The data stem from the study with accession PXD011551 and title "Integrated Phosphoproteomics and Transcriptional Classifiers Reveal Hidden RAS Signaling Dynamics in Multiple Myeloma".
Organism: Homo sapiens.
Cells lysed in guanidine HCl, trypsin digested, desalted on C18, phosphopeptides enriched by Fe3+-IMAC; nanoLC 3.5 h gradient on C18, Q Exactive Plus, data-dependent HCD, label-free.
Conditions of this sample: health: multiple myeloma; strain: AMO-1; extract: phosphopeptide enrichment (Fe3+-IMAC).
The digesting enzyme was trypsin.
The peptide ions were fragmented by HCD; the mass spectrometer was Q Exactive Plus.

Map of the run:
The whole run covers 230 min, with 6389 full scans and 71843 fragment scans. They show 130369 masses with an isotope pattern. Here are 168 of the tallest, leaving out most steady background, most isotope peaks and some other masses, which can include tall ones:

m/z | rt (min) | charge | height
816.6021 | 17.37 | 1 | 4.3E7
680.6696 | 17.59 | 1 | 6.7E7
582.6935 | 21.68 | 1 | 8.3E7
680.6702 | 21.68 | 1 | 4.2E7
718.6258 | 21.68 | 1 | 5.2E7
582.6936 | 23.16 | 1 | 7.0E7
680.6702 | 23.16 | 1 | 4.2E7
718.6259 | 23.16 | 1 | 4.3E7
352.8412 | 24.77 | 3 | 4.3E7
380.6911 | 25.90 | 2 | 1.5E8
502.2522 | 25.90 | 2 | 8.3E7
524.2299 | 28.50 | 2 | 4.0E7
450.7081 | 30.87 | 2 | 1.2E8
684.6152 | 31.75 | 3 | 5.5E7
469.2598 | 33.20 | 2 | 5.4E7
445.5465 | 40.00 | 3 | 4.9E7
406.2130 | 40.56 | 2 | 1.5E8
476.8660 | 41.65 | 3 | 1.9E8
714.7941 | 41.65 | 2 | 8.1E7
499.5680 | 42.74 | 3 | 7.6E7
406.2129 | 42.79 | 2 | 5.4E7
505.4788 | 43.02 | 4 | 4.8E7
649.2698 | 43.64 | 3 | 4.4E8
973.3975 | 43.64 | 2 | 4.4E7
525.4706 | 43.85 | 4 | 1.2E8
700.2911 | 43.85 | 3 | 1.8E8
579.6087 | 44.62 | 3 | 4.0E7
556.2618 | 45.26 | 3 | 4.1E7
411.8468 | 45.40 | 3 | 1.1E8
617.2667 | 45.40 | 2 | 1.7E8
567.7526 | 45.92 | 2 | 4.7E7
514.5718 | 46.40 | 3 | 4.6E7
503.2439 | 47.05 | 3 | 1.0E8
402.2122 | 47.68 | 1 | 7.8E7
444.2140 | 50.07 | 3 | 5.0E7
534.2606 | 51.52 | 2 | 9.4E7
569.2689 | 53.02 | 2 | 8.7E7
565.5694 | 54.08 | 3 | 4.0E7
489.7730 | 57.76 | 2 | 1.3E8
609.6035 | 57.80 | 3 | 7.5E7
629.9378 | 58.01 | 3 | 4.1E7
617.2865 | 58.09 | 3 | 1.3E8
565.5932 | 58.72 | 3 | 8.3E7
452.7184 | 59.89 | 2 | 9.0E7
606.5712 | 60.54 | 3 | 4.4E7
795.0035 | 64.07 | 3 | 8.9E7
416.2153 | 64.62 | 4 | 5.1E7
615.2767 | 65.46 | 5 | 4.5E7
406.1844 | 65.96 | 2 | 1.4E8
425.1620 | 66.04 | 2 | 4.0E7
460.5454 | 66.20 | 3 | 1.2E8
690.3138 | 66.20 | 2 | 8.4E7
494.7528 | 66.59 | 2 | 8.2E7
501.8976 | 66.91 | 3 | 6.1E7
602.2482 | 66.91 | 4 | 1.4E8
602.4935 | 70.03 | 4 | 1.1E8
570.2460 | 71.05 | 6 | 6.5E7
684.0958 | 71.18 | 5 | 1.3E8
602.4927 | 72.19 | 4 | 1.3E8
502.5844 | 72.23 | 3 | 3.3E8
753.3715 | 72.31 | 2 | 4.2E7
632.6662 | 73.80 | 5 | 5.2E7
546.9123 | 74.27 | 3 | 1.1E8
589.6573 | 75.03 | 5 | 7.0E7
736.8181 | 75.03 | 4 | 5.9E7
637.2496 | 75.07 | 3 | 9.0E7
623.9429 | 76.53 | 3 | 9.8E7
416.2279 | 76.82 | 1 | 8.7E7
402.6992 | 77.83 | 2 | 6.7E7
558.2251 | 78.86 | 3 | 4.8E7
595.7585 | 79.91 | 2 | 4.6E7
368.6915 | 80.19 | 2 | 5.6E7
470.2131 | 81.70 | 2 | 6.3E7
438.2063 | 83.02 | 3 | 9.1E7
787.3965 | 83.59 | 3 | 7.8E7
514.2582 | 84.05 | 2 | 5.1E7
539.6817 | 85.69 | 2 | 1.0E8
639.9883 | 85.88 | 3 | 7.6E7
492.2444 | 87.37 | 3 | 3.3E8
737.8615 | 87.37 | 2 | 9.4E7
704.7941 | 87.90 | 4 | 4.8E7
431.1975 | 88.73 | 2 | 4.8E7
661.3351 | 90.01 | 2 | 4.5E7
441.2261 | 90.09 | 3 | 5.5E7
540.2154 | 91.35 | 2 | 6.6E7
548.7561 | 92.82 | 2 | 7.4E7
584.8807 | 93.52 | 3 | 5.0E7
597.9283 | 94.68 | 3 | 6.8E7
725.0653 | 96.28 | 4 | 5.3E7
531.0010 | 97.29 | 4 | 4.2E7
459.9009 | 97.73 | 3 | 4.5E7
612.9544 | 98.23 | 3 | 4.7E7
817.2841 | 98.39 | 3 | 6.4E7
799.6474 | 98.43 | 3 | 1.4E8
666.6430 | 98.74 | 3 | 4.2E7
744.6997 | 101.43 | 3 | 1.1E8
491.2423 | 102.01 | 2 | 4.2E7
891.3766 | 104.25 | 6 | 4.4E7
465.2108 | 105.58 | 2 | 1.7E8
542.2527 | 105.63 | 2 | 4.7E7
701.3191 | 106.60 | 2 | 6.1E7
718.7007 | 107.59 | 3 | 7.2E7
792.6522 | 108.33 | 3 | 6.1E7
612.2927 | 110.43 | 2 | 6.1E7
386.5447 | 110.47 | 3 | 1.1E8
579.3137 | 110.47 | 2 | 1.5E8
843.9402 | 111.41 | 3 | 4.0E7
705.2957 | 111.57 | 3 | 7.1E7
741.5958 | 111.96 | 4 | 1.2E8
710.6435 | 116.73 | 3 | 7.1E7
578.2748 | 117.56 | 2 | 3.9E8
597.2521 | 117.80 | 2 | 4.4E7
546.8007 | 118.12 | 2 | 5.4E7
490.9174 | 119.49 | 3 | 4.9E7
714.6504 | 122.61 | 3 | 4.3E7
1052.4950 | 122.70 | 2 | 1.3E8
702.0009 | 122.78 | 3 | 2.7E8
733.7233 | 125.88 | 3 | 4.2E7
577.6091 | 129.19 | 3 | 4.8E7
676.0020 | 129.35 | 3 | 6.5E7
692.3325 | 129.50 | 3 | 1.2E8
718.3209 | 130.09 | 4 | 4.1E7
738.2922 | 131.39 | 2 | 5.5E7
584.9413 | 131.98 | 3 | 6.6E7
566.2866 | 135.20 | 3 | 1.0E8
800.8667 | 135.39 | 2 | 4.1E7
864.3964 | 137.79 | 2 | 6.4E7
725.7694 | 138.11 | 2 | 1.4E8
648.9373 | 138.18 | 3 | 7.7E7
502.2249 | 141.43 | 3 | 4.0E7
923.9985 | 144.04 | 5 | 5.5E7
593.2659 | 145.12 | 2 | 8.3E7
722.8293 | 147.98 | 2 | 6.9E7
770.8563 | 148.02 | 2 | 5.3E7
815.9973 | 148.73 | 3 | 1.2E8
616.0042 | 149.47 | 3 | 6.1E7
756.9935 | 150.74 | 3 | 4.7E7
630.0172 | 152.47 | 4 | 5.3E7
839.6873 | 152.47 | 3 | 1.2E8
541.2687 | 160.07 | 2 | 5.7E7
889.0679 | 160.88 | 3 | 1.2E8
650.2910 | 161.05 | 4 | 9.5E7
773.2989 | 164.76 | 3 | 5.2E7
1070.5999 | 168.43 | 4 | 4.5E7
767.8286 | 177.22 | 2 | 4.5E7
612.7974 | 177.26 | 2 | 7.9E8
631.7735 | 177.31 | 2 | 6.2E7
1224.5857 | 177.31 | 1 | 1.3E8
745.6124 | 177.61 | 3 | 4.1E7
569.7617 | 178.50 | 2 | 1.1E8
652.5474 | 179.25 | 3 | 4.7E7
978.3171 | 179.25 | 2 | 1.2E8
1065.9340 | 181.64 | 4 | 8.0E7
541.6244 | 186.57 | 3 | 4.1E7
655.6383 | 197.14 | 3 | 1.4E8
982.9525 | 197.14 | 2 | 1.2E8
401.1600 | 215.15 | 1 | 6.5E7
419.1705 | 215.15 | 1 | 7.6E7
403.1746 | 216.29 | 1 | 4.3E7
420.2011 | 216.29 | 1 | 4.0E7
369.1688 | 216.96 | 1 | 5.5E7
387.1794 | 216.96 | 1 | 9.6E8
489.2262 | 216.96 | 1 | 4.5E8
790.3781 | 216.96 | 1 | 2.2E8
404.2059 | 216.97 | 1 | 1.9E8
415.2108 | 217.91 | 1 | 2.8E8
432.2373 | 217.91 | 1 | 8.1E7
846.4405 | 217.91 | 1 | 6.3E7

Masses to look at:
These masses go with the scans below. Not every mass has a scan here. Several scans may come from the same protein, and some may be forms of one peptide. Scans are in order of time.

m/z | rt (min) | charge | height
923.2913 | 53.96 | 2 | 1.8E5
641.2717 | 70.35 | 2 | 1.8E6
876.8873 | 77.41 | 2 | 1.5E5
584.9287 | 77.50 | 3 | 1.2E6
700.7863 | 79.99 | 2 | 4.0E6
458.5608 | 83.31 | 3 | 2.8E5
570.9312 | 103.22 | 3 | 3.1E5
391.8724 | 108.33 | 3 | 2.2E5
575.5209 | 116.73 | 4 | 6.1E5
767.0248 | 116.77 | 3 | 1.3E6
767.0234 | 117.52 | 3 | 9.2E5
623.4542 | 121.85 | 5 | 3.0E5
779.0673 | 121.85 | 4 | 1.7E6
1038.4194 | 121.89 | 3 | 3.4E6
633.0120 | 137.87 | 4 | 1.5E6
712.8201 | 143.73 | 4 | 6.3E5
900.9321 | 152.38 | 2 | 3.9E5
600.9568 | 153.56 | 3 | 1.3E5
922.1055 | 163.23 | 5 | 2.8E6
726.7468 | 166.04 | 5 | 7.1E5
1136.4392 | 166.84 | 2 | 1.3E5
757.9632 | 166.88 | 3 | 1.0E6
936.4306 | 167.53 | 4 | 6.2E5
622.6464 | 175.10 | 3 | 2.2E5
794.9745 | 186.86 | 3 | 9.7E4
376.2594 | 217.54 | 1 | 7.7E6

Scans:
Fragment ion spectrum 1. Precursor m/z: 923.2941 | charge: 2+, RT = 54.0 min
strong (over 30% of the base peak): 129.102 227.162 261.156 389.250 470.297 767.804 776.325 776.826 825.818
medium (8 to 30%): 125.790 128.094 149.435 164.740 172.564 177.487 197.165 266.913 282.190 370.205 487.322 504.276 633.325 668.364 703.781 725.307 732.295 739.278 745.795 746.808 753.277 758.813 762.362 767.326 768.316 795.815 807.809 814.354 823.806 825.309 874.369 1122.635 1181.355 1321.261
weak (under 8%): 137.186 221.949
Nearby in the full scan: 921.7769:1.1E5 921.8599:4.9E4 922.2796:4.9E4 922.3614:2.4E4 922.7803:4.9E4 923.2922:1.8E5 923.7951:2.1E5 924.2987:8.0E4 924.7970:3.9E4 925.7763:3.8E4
Peak labels: -
First choice: unidentified

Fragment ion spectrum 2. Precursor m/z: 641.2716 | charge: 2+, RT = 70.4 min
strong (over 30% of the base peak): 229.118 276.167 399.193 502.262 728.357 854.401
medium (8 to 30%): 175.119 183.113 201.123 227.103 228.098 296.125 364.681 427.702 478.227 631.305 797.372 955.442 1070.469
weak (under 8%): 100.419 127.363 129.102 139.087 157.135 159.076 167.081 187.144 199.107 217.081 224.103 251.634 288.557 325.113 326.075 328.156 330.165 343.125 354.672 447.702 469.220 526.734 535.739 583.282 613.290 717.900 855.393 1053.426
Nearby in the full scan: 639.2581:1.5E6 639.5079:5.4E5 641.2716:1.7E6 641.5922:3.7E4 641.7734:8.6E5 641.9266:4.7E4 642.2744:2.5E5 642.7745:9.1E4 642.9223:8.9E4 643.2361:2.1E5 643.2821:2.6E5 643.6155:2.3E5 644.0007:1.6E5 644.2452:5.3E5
Peak labels: y1 at 175.119; y2 at 276.167; y4 at 502.262; y5 at 631.305; y6 at 728.357; y6^2+ at 364.681; y9 at 1053.426; b2 at 229.118; b3 at 330.165; y5-H2O at 613.290; y7-H3PO4 at 797.372; y7-H3PO4^2+ at 399.193; y8-H3PO4 at 854.401; y8-H3PO4^2+ at 427.702; y9-H3PO4 at 955.442; y9-H3PO4^2+ at 478.227; y10-H3PO4 at 1070.469; y10-H3PO4^2+ at 535.739; a2 at 201.123; TG internal at 159.076; PE-CO internal at 199.107; DT internal at 217.081; PE internal at 227.103; TGS(+79.97) internal at 326.075
First choice: LDTGS(+79.97)PEPETR - 99%
Protein: Little elongation complex subunit 1 (ICE1, Q9Y2F5)

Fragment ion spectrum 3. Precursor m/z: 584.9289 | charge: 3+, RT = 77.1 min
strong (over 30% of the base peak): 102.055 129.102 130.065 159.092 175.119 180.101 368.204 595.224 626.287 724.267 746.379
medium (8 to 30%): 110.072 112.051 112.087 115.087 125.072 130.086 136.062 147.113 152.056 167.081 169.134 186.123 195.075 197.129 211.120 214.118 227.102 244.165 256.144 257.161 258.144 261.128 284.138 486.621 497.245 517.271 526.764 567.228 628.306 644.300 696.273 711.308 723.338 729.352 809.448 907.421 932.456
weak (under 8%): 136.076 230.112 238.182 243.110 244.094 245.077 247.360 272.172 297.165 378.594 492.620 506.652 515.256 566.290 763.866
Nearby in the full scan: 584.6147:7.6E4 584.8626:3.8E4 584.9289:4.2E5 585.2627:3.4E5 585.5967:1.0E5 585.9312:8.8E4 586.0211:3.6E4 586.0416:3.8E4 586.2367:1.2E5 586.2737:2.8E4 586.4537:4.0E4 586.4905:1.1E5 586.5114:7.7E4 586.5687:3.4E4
Peak labels: y1 at 147.113; y4 at 517.271; y6 at 746.379; y7 at 932.456; y8^2+ at 515.256; y10^2+ at 644.300; b5 at 595.224; b6 at 724.267; y1-H2O at 129.102; y1-NH3 at 130.086; y2-H2O at 257.161; y2-NH3 at 258.144; y5-NH3 at 628.306; y6-NH3 at 729.352; b2-NH3 at 211.120; b3-H3PO4 at 297.165; b4-H3PO4 at 368.204; b5-H3PO4 at 497.245; b6-H3PO4 at 626.287; b7-H3PO4 at 723.338; a5 at 567.228; a6 at 696.273; imm(E) at 102.055; imm(R-NH3) at 112.087; imm(W) at 159.092
First choice: ARS(+79.97)AEEPWTQNQQK - 99%
Protein: DnaJ homolog subfamily C member 1 (DNAJC1, Q96KC8)

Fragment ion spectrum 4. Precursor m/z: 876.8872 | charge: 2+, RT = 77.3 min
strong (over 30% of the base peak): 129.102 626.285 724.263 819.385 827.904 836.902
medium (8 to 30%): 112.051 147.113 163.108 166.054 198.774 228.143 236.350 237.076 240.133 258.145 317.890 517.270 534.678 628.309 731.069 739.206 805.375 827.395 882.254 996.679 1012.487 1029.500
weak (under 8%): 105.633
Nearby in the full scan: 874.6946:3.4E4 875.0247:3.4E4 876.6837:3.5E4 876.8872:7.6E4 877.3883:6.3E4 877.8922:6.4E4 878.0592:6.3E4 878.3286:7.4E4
The same neutral mass as scan 3, in a different charge state and at about the same time. The peaks in common include scan 3's b6, y1 and y4.
Peak labels: y1 at 147.113; y4 at 517.270; y8 at 1029.500; b2 at 228.143; b6 at 724.263; y1-H2O at 129.102; y2-NH3 at 258.145; y5-NH3 at 628.309; y8-NH3 at 1012.487; b6-H3PO4 at 626.285; precursor-H3PO4^2+ at 827.904
First choice: ARS(+79.97)AEEPWTQNQQK - 90%
Protein: DnaJ homolog subfamily C member 1 (DNAJC1, Q96KC8)

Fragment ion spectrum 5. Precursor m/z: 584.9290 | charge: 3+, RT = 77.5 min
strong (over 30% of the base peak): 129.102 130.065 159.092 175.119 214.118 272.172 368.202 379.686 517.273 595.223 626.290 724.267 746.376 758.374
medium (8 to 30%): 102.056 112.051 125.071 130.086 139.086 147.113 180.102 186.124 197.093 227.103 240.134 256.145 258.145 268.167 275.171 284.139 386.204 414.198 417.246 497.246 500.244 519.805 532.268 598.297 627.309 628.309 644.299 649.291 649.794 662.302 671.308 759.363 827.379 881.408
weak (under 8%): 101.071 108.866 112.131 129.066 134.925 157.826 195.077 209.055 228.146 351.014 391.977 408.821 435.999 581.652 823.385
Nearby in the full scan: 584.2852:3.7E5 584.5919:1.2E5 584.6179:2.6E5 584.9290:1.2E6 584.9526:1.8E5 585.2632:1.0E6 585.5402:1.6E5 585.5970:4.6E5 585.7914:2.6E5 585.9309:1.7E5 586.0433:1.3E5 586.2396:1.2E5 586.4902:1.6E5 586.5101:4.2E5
The same precursor as scan 3 and at about the same time. Recurring here: scan 3's b5, b6, y1, y4, y6 and y10^2+.
Peak labels: y1 at 147.113; y2 at 275.171; y4 at 517.273; y6 at 746.376; y10^2+ at 644.299; b2 at 228.146; b5 at 595.223; b6 at 724.267; y1-H2O at 129.102; y1-NH3 at 130.086; y2-NH3 at 258.145; y3-NH3 at 386.204; y4-NH3 at 500.244; y5-NH3 at 628.309; y11-NH3^2+ at 671.308; b4-H3PO4 at 368.202; b5-H3PO4 at 497.246; b6-H3PO4 at 626.290; imm(Q) at 101.071; imm(E) at 102.056; imm(W) at 159.092
First choice: ARS(+79.97)AEEPWTQNQQK - 99%
Protein: DnaJ homolog subfamily C member 1 (DNAJC1, Q96KC8)

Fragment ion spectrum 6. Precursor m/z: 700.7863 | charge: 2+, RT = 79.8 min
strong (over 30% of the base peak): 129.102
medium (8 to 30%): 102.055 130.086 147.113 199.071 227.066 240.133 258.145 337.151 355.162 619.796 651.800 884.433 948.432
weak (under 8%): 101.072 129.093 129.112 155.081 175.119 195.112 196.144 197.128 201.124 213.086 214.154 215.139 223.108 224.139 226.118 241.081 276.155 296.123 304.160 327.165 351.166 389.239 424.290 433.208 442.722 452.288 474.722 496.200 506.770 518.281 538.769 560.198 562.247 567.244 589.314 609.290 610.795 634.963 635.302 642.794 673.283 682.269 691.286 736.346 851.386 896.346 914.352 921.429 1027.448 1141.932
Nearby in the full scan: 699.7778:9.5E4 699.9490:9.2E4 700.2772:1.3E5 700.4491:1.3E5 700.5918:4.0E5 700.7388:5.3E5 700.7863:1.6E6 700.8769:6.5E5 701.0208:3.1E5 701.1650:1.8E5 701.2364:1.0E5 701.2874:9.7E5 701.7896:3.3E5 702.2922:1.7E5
Peak labels: y1 at 147.113; y2 at 276.155; y3 at 389.239; y4 at 518.281; y5 at 589.314; y6 at 736.346; y7 at 851.386; y8 at 948.432; y8^2+ at 474.722; y9^2+ at 538.769; y1-H2O at 129.102; y1-NH3 at 130.086; y2-H2O at 258.145; y8-CH4SO at 884.433; y8-CH4SO^2+ at 442.722; y9-CH4SO^2+ at 506.770; b2-H3PO4 at 227.066; b3-H3PO4 at 355.162; b5-H3PO4 at 567.244; b8-H3PO4 at 914.352; b9-H3PO4 at 1027.448; precursor-H3PO4^2+ at 651.800; PDM(+15.99)AE internal at 560.198; PDM(+15.99)AEI internal at 673.283; imm(E) at 102.055
First choice: (+42.01)-S(+79.97)DKPDM(+15.99)AEIEK - 99%
Protein: Thymosin beta-4 (TMSB4X, P62328)

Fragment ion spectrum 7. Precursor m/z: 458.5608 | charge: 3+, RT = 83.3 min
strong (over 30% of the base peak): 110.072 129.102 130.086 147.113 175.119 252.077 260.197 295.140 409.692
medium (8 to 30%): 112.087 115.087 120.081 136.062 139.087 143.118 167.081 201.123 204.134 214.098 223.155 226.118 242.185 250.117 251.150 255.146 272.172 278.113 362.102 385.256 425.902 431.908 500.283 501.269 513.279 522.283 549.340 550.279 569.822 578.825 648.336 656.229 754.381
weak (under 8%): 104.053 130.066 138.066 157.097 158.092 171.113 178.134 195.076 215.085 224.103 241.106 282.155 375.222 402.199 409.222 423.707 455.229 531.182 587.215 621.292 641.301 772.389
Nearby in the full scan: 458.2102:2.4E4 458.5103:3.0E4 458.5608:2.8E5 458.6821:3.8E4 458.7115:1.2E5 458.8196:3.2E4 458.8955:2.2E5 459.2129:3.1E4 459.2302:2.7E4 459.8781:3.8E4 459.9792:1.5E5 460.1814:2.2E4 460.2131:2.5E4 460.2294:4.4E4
Peak labels: y1 at 175.119; y2 at 272.172; y3 at 385.256; y4 at 500.283; b2 at 251.150; y1-NH3 at 158.092; y2-NH3 at 255.146; y9-H3PO4^2+ at 513.279; y10-H3PO4^2+ at 569.822; b5-H3PO4^2+ at 282.155; a2 at 223.155; precursor-H3PO4^3+ at 425.902; imm(H) at 110.072; imm(R-NH3) at 112.087
First choice: HLS(+79.97)RSNVDIPR - 50% / HLSRS(+79.97)NVDIPR - 45%
These differ only in where the modification sits.
Protein: Membrane-associated phosphatidylinositol transfer protein 2 (PITPNM2, Q9BZ72)

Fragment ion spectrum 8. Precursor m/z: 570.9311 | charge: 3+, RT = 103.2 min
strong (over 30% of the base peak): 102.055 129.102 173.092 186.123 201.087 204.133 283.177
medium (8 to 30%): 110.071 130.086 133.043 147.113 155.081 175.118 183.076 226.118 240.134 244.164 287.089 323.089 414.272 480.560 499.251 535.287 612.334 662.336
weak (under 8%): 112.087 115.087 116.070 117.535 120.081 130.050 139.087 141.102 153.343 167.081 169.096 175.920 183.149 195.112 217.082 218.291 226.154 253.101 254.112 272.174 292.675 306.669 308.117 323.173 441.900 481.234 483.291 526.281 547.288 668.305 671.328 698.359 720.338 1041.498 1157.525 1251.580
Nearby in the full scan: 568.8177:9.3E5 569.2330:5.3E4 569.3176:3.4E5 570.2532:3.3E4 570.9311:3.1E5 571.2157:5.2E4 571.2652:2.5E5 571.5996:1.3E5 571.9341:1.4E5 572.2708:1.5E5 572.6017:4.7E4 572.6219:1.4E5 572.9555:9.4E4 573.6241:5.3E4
Peak labels: y1 at 147.113; y2 at 204.133; y4 at 414.272; y6 at 668.305; y13^2+ at 720.338; y13^3+ at 480.560; b2 at 201.087; y1-H2O at 129.102; y1-NH3 at 130.086; y2-H2O at 186.123; y5-H3PO4 at 483.291; b2-H2O at 183.076; b3-H2O at 254.112; a1 at 102.055; a2 at 173.092; APG internal at 226.118; AAP internal at 240.134; PGK internal at 283.177; PGKSE internal at 499.251; PGKSEL internal at 612.334; imm(C(cam)) at 133.043
First choice: EAAPGKSELC(+57.02)SS(+79.97)PLGK - 80% / EAAPGKSELC(+57.02)S(+79.97)SPLGK - 10%
These differ only in where the modification sits.
Protein: Little elongation complex subunit 1 (ICE1, Q9Y2F5)

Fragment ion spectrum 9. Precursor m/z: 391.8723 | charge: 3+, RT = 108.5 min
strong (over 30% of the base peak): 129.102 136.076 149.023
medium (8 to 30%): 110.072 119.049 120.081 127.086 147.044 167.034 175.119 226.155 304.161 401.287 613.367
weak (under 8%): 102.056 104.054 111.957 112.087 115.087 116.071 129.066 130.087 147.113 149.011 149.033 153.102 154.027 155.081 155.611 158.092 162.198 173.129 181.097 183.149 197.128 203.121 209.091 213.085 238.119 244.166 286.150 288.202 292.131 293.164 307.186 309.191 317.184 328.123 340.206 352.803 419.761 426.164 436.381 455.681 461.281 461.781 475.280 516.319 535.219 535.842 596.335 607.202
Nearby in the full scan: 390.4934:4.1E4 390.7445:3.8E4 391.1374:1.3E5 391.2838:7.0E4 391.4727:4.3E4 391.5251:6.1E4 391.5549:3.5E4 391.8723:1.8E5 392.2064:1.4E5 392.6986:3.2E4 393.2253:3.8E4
Peak labels: y1 at 175.119; y2 at 288.202; y3 at 401.287; y4 at 516.319; y5 at 613.367; y5^2+ at 307.186; y7^2+ at 419.761; b2 at 155.081; y1-NH3 at 158.092; y5-NH3 at 596.335; y8-H3PO4^2+ at 461.281; b3-H3PO4 at 238.119; a2 at 127.086; imm(R-NH3) at 112.087; y8-H3PO4^2+ 13C at 461.781
First choice: GPT(+79.97)PKPDLLR - 99%
Protein: Little elongation complex subunit 1 (ICE1, Q9Y2F5)

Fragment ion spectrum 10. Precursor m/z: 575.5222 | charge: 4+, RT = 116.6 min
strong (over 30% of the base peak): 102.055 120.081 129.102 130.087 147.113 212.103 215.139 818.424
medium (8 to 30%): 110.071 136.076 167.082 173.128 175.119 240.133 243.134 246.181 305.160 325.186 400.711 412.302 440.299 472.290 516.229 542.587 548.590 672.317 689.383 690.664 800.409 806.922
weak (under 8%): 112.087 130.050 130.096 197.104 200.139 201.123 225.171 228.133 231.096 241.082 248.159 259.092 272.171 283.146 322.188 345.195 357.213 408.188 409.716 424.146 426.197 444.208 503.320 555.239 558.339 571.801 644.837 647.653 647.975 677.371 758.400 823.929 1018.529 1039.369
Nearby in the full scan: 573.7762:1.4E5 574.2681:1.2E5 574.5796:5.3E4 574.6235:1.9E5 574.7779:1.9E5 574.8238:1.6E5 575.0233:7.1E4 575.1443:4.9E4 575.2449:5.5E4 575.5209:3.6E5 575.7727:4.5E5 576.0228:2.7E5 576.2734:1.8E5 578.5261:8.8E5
Peak labels: y1 at 147.113; y2 at 246.181; y4 at 503.320; y6 at 689.383; y6^2+ at 345.195; y7 at 818.424; y7^2+ at 409.716; y14^2+ at 823.929; b2 at 243.134; y1-H2O at 129.102; y1-NH3 at 130.087; y3-H2O at 357.213; y7-H2O at 800.409; y7-H2O^2+ at 400.711; b5-H3PO4 at 555.239; a2 at 215.139; EGEK internal at 444.208; KEEE internal at 516.229; imm(E) at 102.055
First choice: IEENS(+79.97)LKEEESIEGEKEVK - 85%
Protein: Chromodomain-helicase-DNA-binding protein 4 (CHD4, Q14839)

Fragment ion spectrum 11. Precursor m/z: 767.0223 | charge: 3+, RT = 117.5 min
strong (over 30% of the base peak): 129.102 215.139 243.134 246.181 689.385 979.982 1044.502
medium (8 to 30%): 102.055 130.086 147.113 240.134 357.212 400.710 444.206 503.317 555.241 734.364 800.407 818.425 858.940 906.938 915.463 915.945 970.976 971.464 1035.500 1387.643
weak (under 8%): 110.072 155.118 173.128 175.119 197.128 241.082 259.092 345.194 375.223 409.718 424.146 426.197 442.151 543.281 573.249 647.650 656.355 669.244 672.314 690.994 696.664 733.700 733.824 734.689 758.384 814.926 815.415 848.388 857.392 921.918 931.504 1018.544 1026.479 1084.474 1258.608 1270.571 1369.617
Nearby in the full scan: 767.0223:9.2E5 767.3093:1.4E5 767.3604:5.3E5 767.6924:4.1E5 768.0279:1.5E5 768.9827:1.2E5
Same neutral mass as scan 10, at another charge. A modification may sit on another residue here, which would move the fragments between the two sites. Shared peaks include that scan's b2, y1, y2, y4, y6, y6^2+, y7 and y7^2+.
Peak labels: y1 at 147.113; y2 at 246.181; y3 at 375.223; y4 at 503.317; y6 at 689.385; y6^2+ at 345.194; y7 at 818.425; y7^2+ at 409.718; y8 at 931.504; b2 at 243.134; b5 at 573.249; y1-H2O at 129.102; y1-NH3 at 130.086; y3-H2O at 357.212; y7-H2O at 800.407; y7-H2O^2+ at 400.710; y11-H3PO4 at 1258.608; y12-H3PO4 at 1387.643; y13-H3PO4^2+ at 758.384; y14-H3PO4^2+ at 814.926; y16-H3PO4^2+ at 915.463; y17-H3PO4^2+ at 979.982; y18-H3PO4^2+ at 1044.502; y18-H2O^2+ at 1084.474; b5-H2O at 555.241; b11-H3PO4 at 1270.571; a2 at 215.139; precursor-H3PO4^3+ at 734.364; EE-H2O internal at 241.082; EE internal at 259.092; ENSL internal at 444.206; imm(E) at 102.055
First choice: IEENSLKEEES(+79.97)IEGEKEVK - 95%
Protein: Chromodomain-helicase-DNA-binding protein 4 (CHD4, Q14839)

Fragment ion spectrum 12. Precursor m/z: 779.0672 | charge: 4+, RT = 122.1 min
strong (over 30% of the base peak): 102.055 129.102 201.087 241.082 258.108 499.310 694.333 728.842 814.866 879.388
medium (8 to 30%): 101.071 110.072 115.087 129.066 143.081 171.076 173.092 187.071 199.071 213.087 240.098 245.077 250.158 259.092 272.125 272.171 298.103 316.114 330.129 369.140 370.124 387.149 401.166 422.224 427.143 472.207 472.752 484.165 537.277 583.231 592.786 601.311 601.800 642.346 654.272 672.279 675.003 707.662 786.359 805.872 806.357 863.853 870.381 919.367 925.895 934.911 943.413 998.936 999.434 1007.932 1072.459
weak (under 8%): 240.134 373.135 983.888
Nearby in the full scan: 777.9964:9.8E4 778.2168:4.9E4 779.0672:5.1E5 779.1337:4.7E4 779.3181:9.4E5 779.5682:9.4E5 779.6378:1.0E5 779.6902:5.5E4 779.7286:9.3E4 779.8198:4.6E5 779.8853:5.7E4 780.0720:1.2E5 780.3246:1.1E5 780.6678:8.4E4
Peak labels: y2 at 272.171; y4 at 499.310; y4^2+ at 250.158; y8^2+ at 422.224; y9^2+ at 472.752; y10^2+ at 537.277; y13^2+ at 694.333; y16^2+ at 863.853; b2 at 245.077; b3 at 316.114; b7 at 672.279; y11-NH3^2+ at 592.786; y14-H3PO4^2+ at 728.842; y15-H3PO4^2+ at 786.359; y16-H3PO4^2+ at 814.866; y17-H3PO4^2+ at 879.388; y17-H2O^2+ at 919.367; y18-H3PO4^2+ at 943.413; y18-NH3^2+ at 983.888; y19-H3PO4^2+ at 1007.932; y20-H3PO4^2+ at 1072.459; b3-H2O at 298.103; b4-H2O at 427.143; b5-H2O at 484.165; b6-H2O at 583.231; b7-H2O at 654.272; a1 at 102.055; AA-CO internal at 115.087; GA internal at 129.066; AA internal at 143.081; AT internal at 173.092; DA internal at 187.071; AE internal at 201.087; EQ-H2O internal at 240.098; EE-H2O internal at 241.082; EQ internal at 258.108; EE internal at 259.092; AAE internal at 272.125; AEE internal at 330.129; EEQ-H2O internal at 369.140; DAEG internal at 373.135; EEQ internal at 387.149; AAEE internal at 401.166; imm(Q) at 101.071
First choice: EDAEGVAAEEEQEGDS(+79.97)GEQETGATDARPR - 99%
Protein: DnaJ homolog subfamily C member 1 (DNAJC1, Q96KC8)

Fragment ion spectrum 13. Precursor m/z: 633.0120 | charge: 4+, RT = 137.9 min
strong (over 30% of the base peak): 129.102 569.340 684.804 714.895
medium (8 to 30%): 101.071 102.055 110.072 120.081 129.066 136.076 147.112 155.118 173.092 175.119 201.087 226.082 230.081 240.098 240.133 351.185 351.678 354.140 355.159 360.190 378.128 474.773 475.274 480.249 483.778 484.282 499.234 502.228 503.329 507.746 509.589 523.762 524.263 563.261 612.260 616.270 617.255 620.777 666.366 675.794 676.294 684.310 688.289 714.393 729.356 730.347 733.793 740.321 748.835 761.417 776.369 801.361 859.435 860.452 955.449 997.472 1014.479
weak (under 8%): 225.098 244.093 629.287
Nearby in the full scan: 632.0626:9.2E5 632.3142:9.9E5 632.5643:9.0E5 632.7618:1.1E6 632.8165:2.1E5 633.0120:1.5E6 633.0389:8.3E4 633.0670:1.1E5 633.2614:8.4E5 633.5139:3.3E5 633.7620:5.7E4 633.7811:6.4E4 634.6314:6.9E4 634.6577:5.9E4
Peak labels: y1 at 147.112; y4 at 503.329; y6 at 761.417; y1-H2O at 129.102; b2-NH3 at 240.133; b2-H2O^2+ at 120.081; b3-NH3 at 355.159; b4-NH3 at 502.228; b5-H2O at 616.270; b5-NH3 at 617.255; b6-H2O at 729.356; b6-NH3 at 730.347; a1 at 101.071; imm(E) at 102.055
First choice: QKDFDIAEQNES(+79.97)S(+79.97)DEESLRK selected as M+1 - 55%
Protein: DnaJ homolog subfamily C member 1 (DNAJC1, Q96KC8), if the peptide is right

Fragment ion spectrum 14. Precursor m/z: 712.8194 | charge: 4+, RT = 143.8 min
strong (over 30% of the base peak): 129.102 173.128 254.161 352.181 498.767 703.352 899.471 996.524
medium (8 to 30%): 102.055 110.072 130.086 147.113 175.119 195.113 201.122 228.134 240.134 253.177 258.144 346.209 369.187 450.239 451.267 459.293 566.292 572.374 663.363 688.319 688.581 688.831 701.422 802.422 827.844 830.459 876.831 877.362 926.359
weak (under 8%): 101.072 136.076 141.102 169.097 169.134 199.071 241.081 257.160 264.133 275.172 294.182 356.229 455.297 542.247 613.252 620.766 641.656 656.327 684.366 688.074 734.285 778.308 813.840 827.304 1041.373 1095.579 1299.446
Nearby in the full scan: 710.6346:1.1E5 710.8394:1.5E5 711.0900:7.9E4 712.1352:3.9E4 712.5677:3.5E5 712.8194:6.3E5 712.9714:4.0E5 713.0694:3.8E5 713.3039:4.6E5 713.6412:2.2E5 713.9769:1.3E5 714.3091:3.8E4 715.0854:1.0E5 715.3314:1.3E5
Peak labels: y1 at 147.113; y2 at 275.172; y3 at 346.209; y4 at 459.293; y15^2+ at 813.840; y1-H2O at 129.102; y1-NH3 at 130.086; y2-H2O at 257.160; y2-NH3 at 258.144; precursor-H3PO4^4+ at 688.319; imm(Q) at 101.072; imm(E) at 102.055; imm(Y) at 136.076
First choice: RASEIS(+79.97)IASQVSGM(+15.99)AESY(+79.97)TASSIAQK - 10% / RASEISIAS(+79.97)QVSGM(+15.99)AESY(+79.97)TASSIAQK - 5% / RASEISIAS(+79.97)QVSGM(+15.99)AESYTAS(+79.97)SIAQK - 5% / RASEISIAS(+79.97)QVSGM(+15.99)AES(+79.97)YTASSIAQK - 5%
These differ only in where the modification sits.
Protein: Membrane-associated phosphatidylinositol transfer protein 2 (PITPNM2, Q9BZ72), if the peptide is right

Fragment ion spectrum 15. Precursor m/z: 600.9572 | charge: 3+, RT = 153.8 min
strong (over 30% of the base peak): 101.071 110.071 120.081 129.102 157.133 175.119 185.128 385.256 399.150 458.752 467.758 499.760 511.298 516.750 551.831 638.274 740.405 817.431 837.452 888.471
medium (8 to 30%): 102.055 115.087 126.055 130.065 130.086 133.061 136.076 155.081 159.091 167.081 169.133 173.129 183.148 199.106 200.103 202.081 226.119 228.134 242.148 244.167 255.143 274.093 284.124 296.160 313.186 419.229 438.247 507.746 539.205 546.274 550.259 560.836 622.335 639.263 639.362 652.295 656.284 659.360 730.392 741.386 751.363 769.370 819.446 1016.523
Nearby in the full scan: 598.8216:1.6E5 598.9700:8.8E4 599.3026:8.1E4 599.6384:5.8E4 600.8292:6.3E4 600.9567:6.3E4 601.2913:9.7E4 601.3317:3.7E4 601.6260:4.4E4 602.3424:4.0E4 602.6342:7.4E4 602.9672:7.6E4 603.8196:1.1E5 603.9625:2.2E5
Peak labels: y1 at 175.119; y3 at 385.256; y9^2+ at 516.750; b7 at 656.284; b8 at 769.370; y5-H3PO4 at 511.298; y6-H3PO4 at 639.362; y7-H3PO4 at 740.405; y8-H3PO4 at 837.452; y8-H3PO4^2+ at 419.229; y9-H3PO4^2+ at 467.758; y9-H2O^2+ at 507.746; b7-H2O at 638.274; b8-H2O at 751.363; a2 at 169.133; PGE internal at 284.124; PPT internal at 296.160; PGED internal at 399.150; imm(Q) at 101.071; imm(E) at 102.055
First choice: VPGEDGTLPPTQGS(+79.97)PLR - 99%
Protein: Little elongation complex subunit 1 (ICE1, Q9Y2F5)

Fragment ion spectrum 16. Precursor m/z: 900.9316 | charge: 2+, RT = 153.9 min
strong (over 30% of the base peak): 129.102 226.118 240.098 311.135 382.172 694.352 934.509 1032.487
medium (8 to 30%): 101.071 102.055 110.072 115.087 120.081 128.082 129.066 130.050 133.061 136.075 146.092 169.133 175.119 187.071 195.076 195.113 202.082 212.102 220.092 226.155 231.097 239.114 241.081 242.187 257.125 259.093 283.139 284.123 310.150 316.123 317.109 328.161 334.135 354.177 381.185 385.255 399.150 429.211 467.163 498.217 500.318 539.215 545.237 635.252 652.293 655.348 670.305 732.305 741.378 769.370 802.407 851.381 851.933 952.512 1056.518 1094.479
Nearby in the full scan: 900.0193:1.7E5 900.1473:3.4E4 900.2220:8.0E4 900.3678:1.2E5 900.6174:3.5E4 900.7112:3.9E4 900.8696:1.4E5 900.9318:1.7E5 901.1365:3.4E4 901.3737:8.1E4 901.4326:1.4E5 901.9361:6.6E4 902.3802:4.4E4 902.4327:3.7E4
Same neutral mass as scan 15, at another charge and at about the same time. The peaks in common include scan 15's b8, y1 and y3.
Peak labels: y1 at 175.119; y3 at 385.255; y9 at 1032.487; y16^2+ at 851.381; b5 at 498.217; b8 at 769.370; y9-H3PO4 at 934.509; y16-H3PO4^2+ at 802.407; a2 at 169.133; a3 at 226.155; a8 at 741.378; precursor-H3PO4^2+ at 851.933; imm(Q) at 101.071; imm(E) at 102.055
First choice: VPGEDGTLPPTQGS(+79.97)PLR - 85% / VPGEDGTLPPT(+79.97)QGSPLR - 5%
These differ only in where the modification sits.
Protein: Little elongation complex subunit 1 (ICE1, Q9Y2F5)

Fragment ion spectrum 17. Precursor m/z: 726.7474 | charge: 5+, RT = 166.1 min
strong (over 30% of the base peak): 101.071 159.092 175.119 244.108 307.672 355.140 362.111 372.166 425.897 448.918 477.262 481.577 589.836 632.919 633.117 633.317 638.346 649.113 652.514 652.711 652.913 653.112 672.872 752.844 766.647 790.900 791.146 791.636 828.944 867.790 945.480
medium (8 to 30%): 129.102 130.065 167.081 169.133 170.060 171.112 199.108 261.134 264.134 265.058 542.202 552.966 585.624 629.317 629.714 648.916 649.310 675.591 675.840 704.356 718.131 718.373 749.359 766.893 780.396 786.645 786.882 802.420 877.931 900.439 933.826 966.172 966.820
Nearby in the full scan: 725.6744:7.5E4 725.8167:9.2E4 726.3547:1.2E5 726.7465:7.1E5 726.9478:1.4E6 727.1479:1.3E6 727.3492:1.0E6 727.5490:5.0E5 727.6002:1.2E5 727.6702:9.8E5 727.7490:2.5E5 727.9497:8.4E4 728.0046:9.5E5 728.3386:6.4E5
Peak labels: y1 at 175.119; y5^2+ at 307.672; y8^2+ at 477.262; y10^2+ at 589.836; y12^3+ at 481.577; y15^2+ at 877.931; y15^3+ at 585.624; y29^5+ at 652.514; b2 at 244.108; b3 at 372.166; y12-H3PO4^2+ at 672.872; y15-H3PO4^2+ at 828.944; b3-NH3 at 355.140; PPS(+79.97) internal at 362.111; imm(Q) at 101.071; imm(W) at 159.092; y29^5+ 13C at 652.711; y29^5+ 13C2 at 652.913; y29^5+ 13C3 at 653.112
First choice: WGQPPS(+79.97)PTPVPRPPDADPNTPS(+79.97)PKPLEGRPER - 55% / WGQPPSPT(+79.97)PVPRPPDADPNTPS(+79.97)PKPLEGRPER - 30%
These differ only in where the modification sits.
Protein: Chromodomain-helicase-DNA-binding protein 4 (CHD4, Q14839)

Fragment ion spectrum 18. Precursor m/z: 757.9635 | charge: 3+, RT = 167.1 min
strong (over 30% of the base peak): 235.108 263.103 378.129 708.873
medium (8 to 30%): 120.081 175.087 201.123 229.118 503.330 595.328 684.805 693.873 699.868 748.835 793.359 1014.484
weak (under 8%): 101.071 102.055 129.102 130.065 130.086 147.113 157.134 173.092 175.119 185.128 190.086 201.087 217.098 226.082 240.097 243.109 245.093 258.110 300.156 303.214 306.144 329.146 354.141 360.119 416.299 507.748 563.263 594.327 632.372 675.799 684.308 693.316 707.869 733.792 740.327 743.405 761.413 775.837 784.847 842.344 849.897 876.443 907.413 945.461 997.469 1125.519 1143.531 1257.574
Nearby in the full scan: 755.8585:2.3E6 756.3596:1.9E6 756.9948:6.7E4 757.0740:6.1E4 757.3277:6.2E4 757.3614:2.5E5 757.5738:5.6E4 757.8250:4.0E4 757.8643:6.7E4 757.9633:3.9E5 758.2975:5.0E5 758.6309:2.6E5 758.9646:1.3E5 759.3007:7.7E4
Peak labels: y1 at 147.113; y2 at 303.214; y3 at 416.299; y4 at 503.330; y5 at 632.372; y6 at 761.413; y7 at 876.443; b2 at 263.103; b3 at 378.129; y1-H2O at 129.102; y1-NH3 at 130.086; y6-H2O at 743.405; y8-H3PO4 at 945.461; y14-H3PO4^2+ at 842.344; b2-H2O at 245.093; b3-H2O at 360.119; a2 at 235.108; IA-CO internal at 157.134; AE-CO internal at 173.092; IA internal at 185.128; AE internal at 201.087; SL internal at 201.123; DI internal at 229.118; EQ-H2O internal at 240.097; QN internal at 243.109; EQ internal at 258.110; DIA internal at 300.156; AEQ internal at 329.146; imm(Q) at 101.071; imm(E) at 102.055; imm(F) at 120.081
First choice: DFDIAEQNES(+79.97)S(+79.97)DEESLRK - 99%
Protein: DnaJ homolog subfamily C member 1 (DNAJC1, Q96KC8)

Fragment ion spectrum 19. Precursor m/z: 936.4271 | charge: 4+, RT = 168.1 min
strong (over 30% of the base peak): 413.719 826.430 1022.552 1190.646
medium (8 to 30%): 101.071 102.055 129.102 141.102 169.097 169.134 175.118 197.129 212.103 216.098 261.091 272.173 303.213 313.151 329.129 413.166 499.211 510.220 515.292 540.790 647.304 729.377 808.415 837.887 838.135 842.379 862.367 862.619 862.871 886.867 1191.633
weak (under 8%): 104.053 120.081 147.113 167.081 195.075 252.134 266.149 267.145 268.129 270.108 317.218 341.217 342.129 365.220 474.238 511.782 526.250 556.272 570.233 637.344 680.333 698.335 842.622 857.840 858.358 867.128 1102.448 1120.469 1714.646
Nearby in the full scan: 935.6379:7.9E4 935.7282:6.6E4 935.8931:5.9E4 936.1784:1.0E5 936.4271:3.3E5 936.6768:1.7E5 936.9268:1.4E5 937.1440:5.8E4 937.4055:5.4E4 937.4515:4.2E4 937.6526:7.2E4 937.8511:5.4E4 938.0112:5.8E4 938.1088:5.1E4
Peak labels: -
First choice: no reliable match

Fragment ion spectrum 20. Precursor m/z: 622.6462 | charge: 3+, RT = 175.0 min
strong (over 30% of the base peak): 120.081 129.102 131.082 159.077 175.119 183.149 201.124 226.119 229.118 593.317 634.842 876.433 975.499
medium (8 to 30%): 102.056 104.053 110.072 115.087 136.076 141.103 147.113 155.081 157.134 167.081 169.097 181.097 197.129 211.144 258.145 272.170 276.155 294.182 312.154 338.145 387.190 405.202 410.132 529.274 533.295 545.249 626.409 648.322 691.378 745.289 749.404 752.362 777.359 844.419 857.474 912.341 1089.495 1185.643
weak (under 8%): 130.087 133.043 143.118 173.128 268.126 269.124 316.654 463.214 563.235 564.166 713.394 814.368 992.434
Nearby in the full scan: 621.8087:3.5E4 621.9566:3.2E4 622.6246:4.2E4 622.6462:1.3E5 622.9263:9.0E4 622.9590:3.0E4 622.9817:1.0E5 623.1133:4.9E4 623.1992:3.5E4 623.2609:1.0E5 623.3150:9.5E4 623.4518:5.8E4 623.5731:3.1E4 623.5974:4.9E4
Peak labels: y1 at 147.113; y2 at 276.155; y3 at 405.202; y4 at 533.295; y5 at 648.322; y6 at 777.359; y7 at 876.433; y8 at 975.499; y10 at 1185.643; y10^2+ at 593.317; b2 at 159.077; b4 at 387.190; y1-H2O at 129.102; y1-NH3 at 130.087; y2-H2O at 258.145; y11-H3PO4^2+ at 634.842; y12-H3PO4^2+ at 691.378; a2 at 131.082; DLT(+79.97) internal at 410.132; imm(E) at 102.056
First choice: SAIDLT(+79.97)PIVVEDKEEK - 99%
Protein: Chromodomain-helicase-DNA-binding protein 4 (CHD4, Q14839)

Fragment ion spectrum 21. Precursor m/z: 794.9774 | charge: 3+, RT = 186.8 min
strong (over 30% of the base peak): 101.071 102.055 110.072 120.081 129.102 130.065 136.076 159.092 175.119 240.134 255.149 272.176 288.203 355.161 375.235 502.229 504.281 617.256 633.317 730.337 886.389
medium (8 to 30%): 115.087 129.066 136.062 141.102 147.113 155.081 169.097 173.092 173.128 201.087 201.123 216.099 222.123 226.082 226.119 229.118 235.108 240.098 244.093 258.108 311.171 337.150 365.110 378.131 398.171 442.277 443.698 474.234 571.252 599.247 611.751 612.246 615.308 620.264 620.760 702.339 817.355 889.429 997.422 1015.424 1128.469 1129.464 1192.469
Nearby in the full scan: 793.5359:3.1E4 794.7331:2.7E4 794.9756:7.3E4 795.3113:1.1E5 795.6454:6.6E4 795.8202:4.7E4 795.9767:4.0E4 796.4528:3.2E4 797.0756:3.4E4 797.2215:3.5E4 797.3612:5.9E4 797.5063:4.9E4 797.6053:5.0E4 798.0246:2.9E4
Peak labels: y1 at 175.119; y2 at 288.203; y3 at 375.235; y4 at 504.281; y5 at 633.317; b2 at 240.134; b3 at 355.161; b4 at 502.229; b5 at 617.256; b6 at 730.337; y5-H2O at 615.308; b2-H2O at 222.123; b3-H2O at 337.150; b5-H2O at 599.247; a4 at 474.234; DFD internal at 378.131; imm(Q) at 101.071; imm(E) at 102.055; imm(F) at 120.081
First choice: (-17.03)-QKDFDIAEQNES(+79.97)S(+79.97)DEESLR - 90%
Protein: DnaJ homolog subfamily C member 1 (DNAJC1, Q96KC8)

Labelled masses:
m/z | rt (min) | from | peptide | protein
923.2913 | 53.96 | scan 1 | no label | -
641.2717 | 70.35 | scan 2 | LDTGS(+79.97)PEPETR | ICE1
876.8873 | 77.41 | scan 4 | ARS(+79.97)AEEPWTQNQQK | DNAJC1
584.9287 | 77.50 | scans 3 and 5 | ARS(+79.97)AEEPWTQNQQK | DNAJC1
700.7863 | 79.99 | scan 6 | (+42.01)-S(+79.97)DKPDM(+15.99)AEIEK | TMSB4X
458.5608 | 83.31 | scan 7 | HLS(+79.97)RSNVDIPR (site uncertain) | PITPNM2
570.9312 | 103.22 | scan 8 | EAAPGKSELC(+57.02)SS(+79.97)PLGK (site uncertain) | ICE1
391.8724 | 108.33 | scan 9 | GPT(+79.97)PKPDLLR | ICE1
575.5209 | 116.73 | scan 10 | IEENS(+79.97)LKEEESIEGEKEVK | CHD4
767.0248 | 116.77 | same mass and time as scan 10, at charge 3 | IEENS(+79.97)LKEEESIEGEKEVK | CHD4
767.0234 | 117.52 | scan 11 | IEENSLKEEES(+79.97)IEGEKEVK | CHD4
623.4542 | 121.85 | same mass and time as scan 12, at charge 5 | EDAEGVAAEEEQEGDS(+79.97)GEQETGATDARPR | DNAJC1
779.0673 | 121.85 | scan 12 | EDAEGVAAEEEQEGDS(+79.97)GEQETGATDARPR | DNAJC1
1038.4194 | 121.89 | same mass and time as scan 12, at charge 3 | EDAEGVAAEEEQEGDS(+79.97)GEQETGATDARPR | DNAJC1
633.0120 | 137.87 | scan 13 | QKDFDIAEQNES(+79.97)S(+79.97)DEESLRK selected as M+1 (uncertain) | DNAJC1, if the peptide is right
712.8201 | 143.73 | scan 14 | RASEIS(+79.97)IASQVSGM(+15.99)AESY(+79.97)TASSIAQK (only a guess) | PITPNM2, if the peptide is right
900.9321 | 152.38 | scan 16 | VPGEDGTLPPTQGS(+79.97)PLR (site uncertain) | ICE1
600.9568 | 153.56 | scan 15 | VPGEDGTLPPTQGS(+79.97)PLR | ICE1
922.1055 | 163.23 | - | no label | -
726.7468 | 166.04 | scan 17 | WGQPPS(+79.97)PTPVPRPPDADPNTPS(+79.97)PKPLEGRPER (site uncertain) | CHD4
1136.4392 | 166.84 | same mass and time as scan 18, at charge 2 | DFDIAEQNES(+79.97)S(+79.97)DEESLRK | DNAJC1
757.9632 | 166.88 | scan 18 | DFDIAEQNES(+79.97)S(+79.97)DEESLRK | DNAJC1
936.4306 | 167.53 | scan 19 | no label | -
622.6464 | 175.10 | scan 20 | SAIDLT(+79.97)PIVVEDKEEK | CHD4
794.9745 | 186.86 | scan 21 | (-17.03)-QKDFDIAEQNES(+79.97)S(+79.97)DEESLR | DNAJC1
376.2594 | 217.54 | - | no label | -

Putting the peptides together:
- Scans 2, 8, 9, 15 and 16: 4 peptides of Little elongation complex subunit 1 (ICE1, Q9Y2F5). These scans cover residues 242-258, 522-537, 830-839 and 1850-1860 of its 2266 residues.
- Scans 3, 4, 5, 12, 18 and 21: 4 peptides of DnaJ homolog subfamily C member 1 (DNAJC1, Q96KC8). These scans cover residues 415-443, 468-487 and 490-503 of its 554 residues. Scan 13 may belong here too.
- Scans 10, 11, 17 and 20: 3 peptides of Chromodomain-helicase-DNA-binding protein 4 (CHD4, Q14839). These scans cover residues 510-541, 1566-1584 and 1648-1663 of its 1912 residues.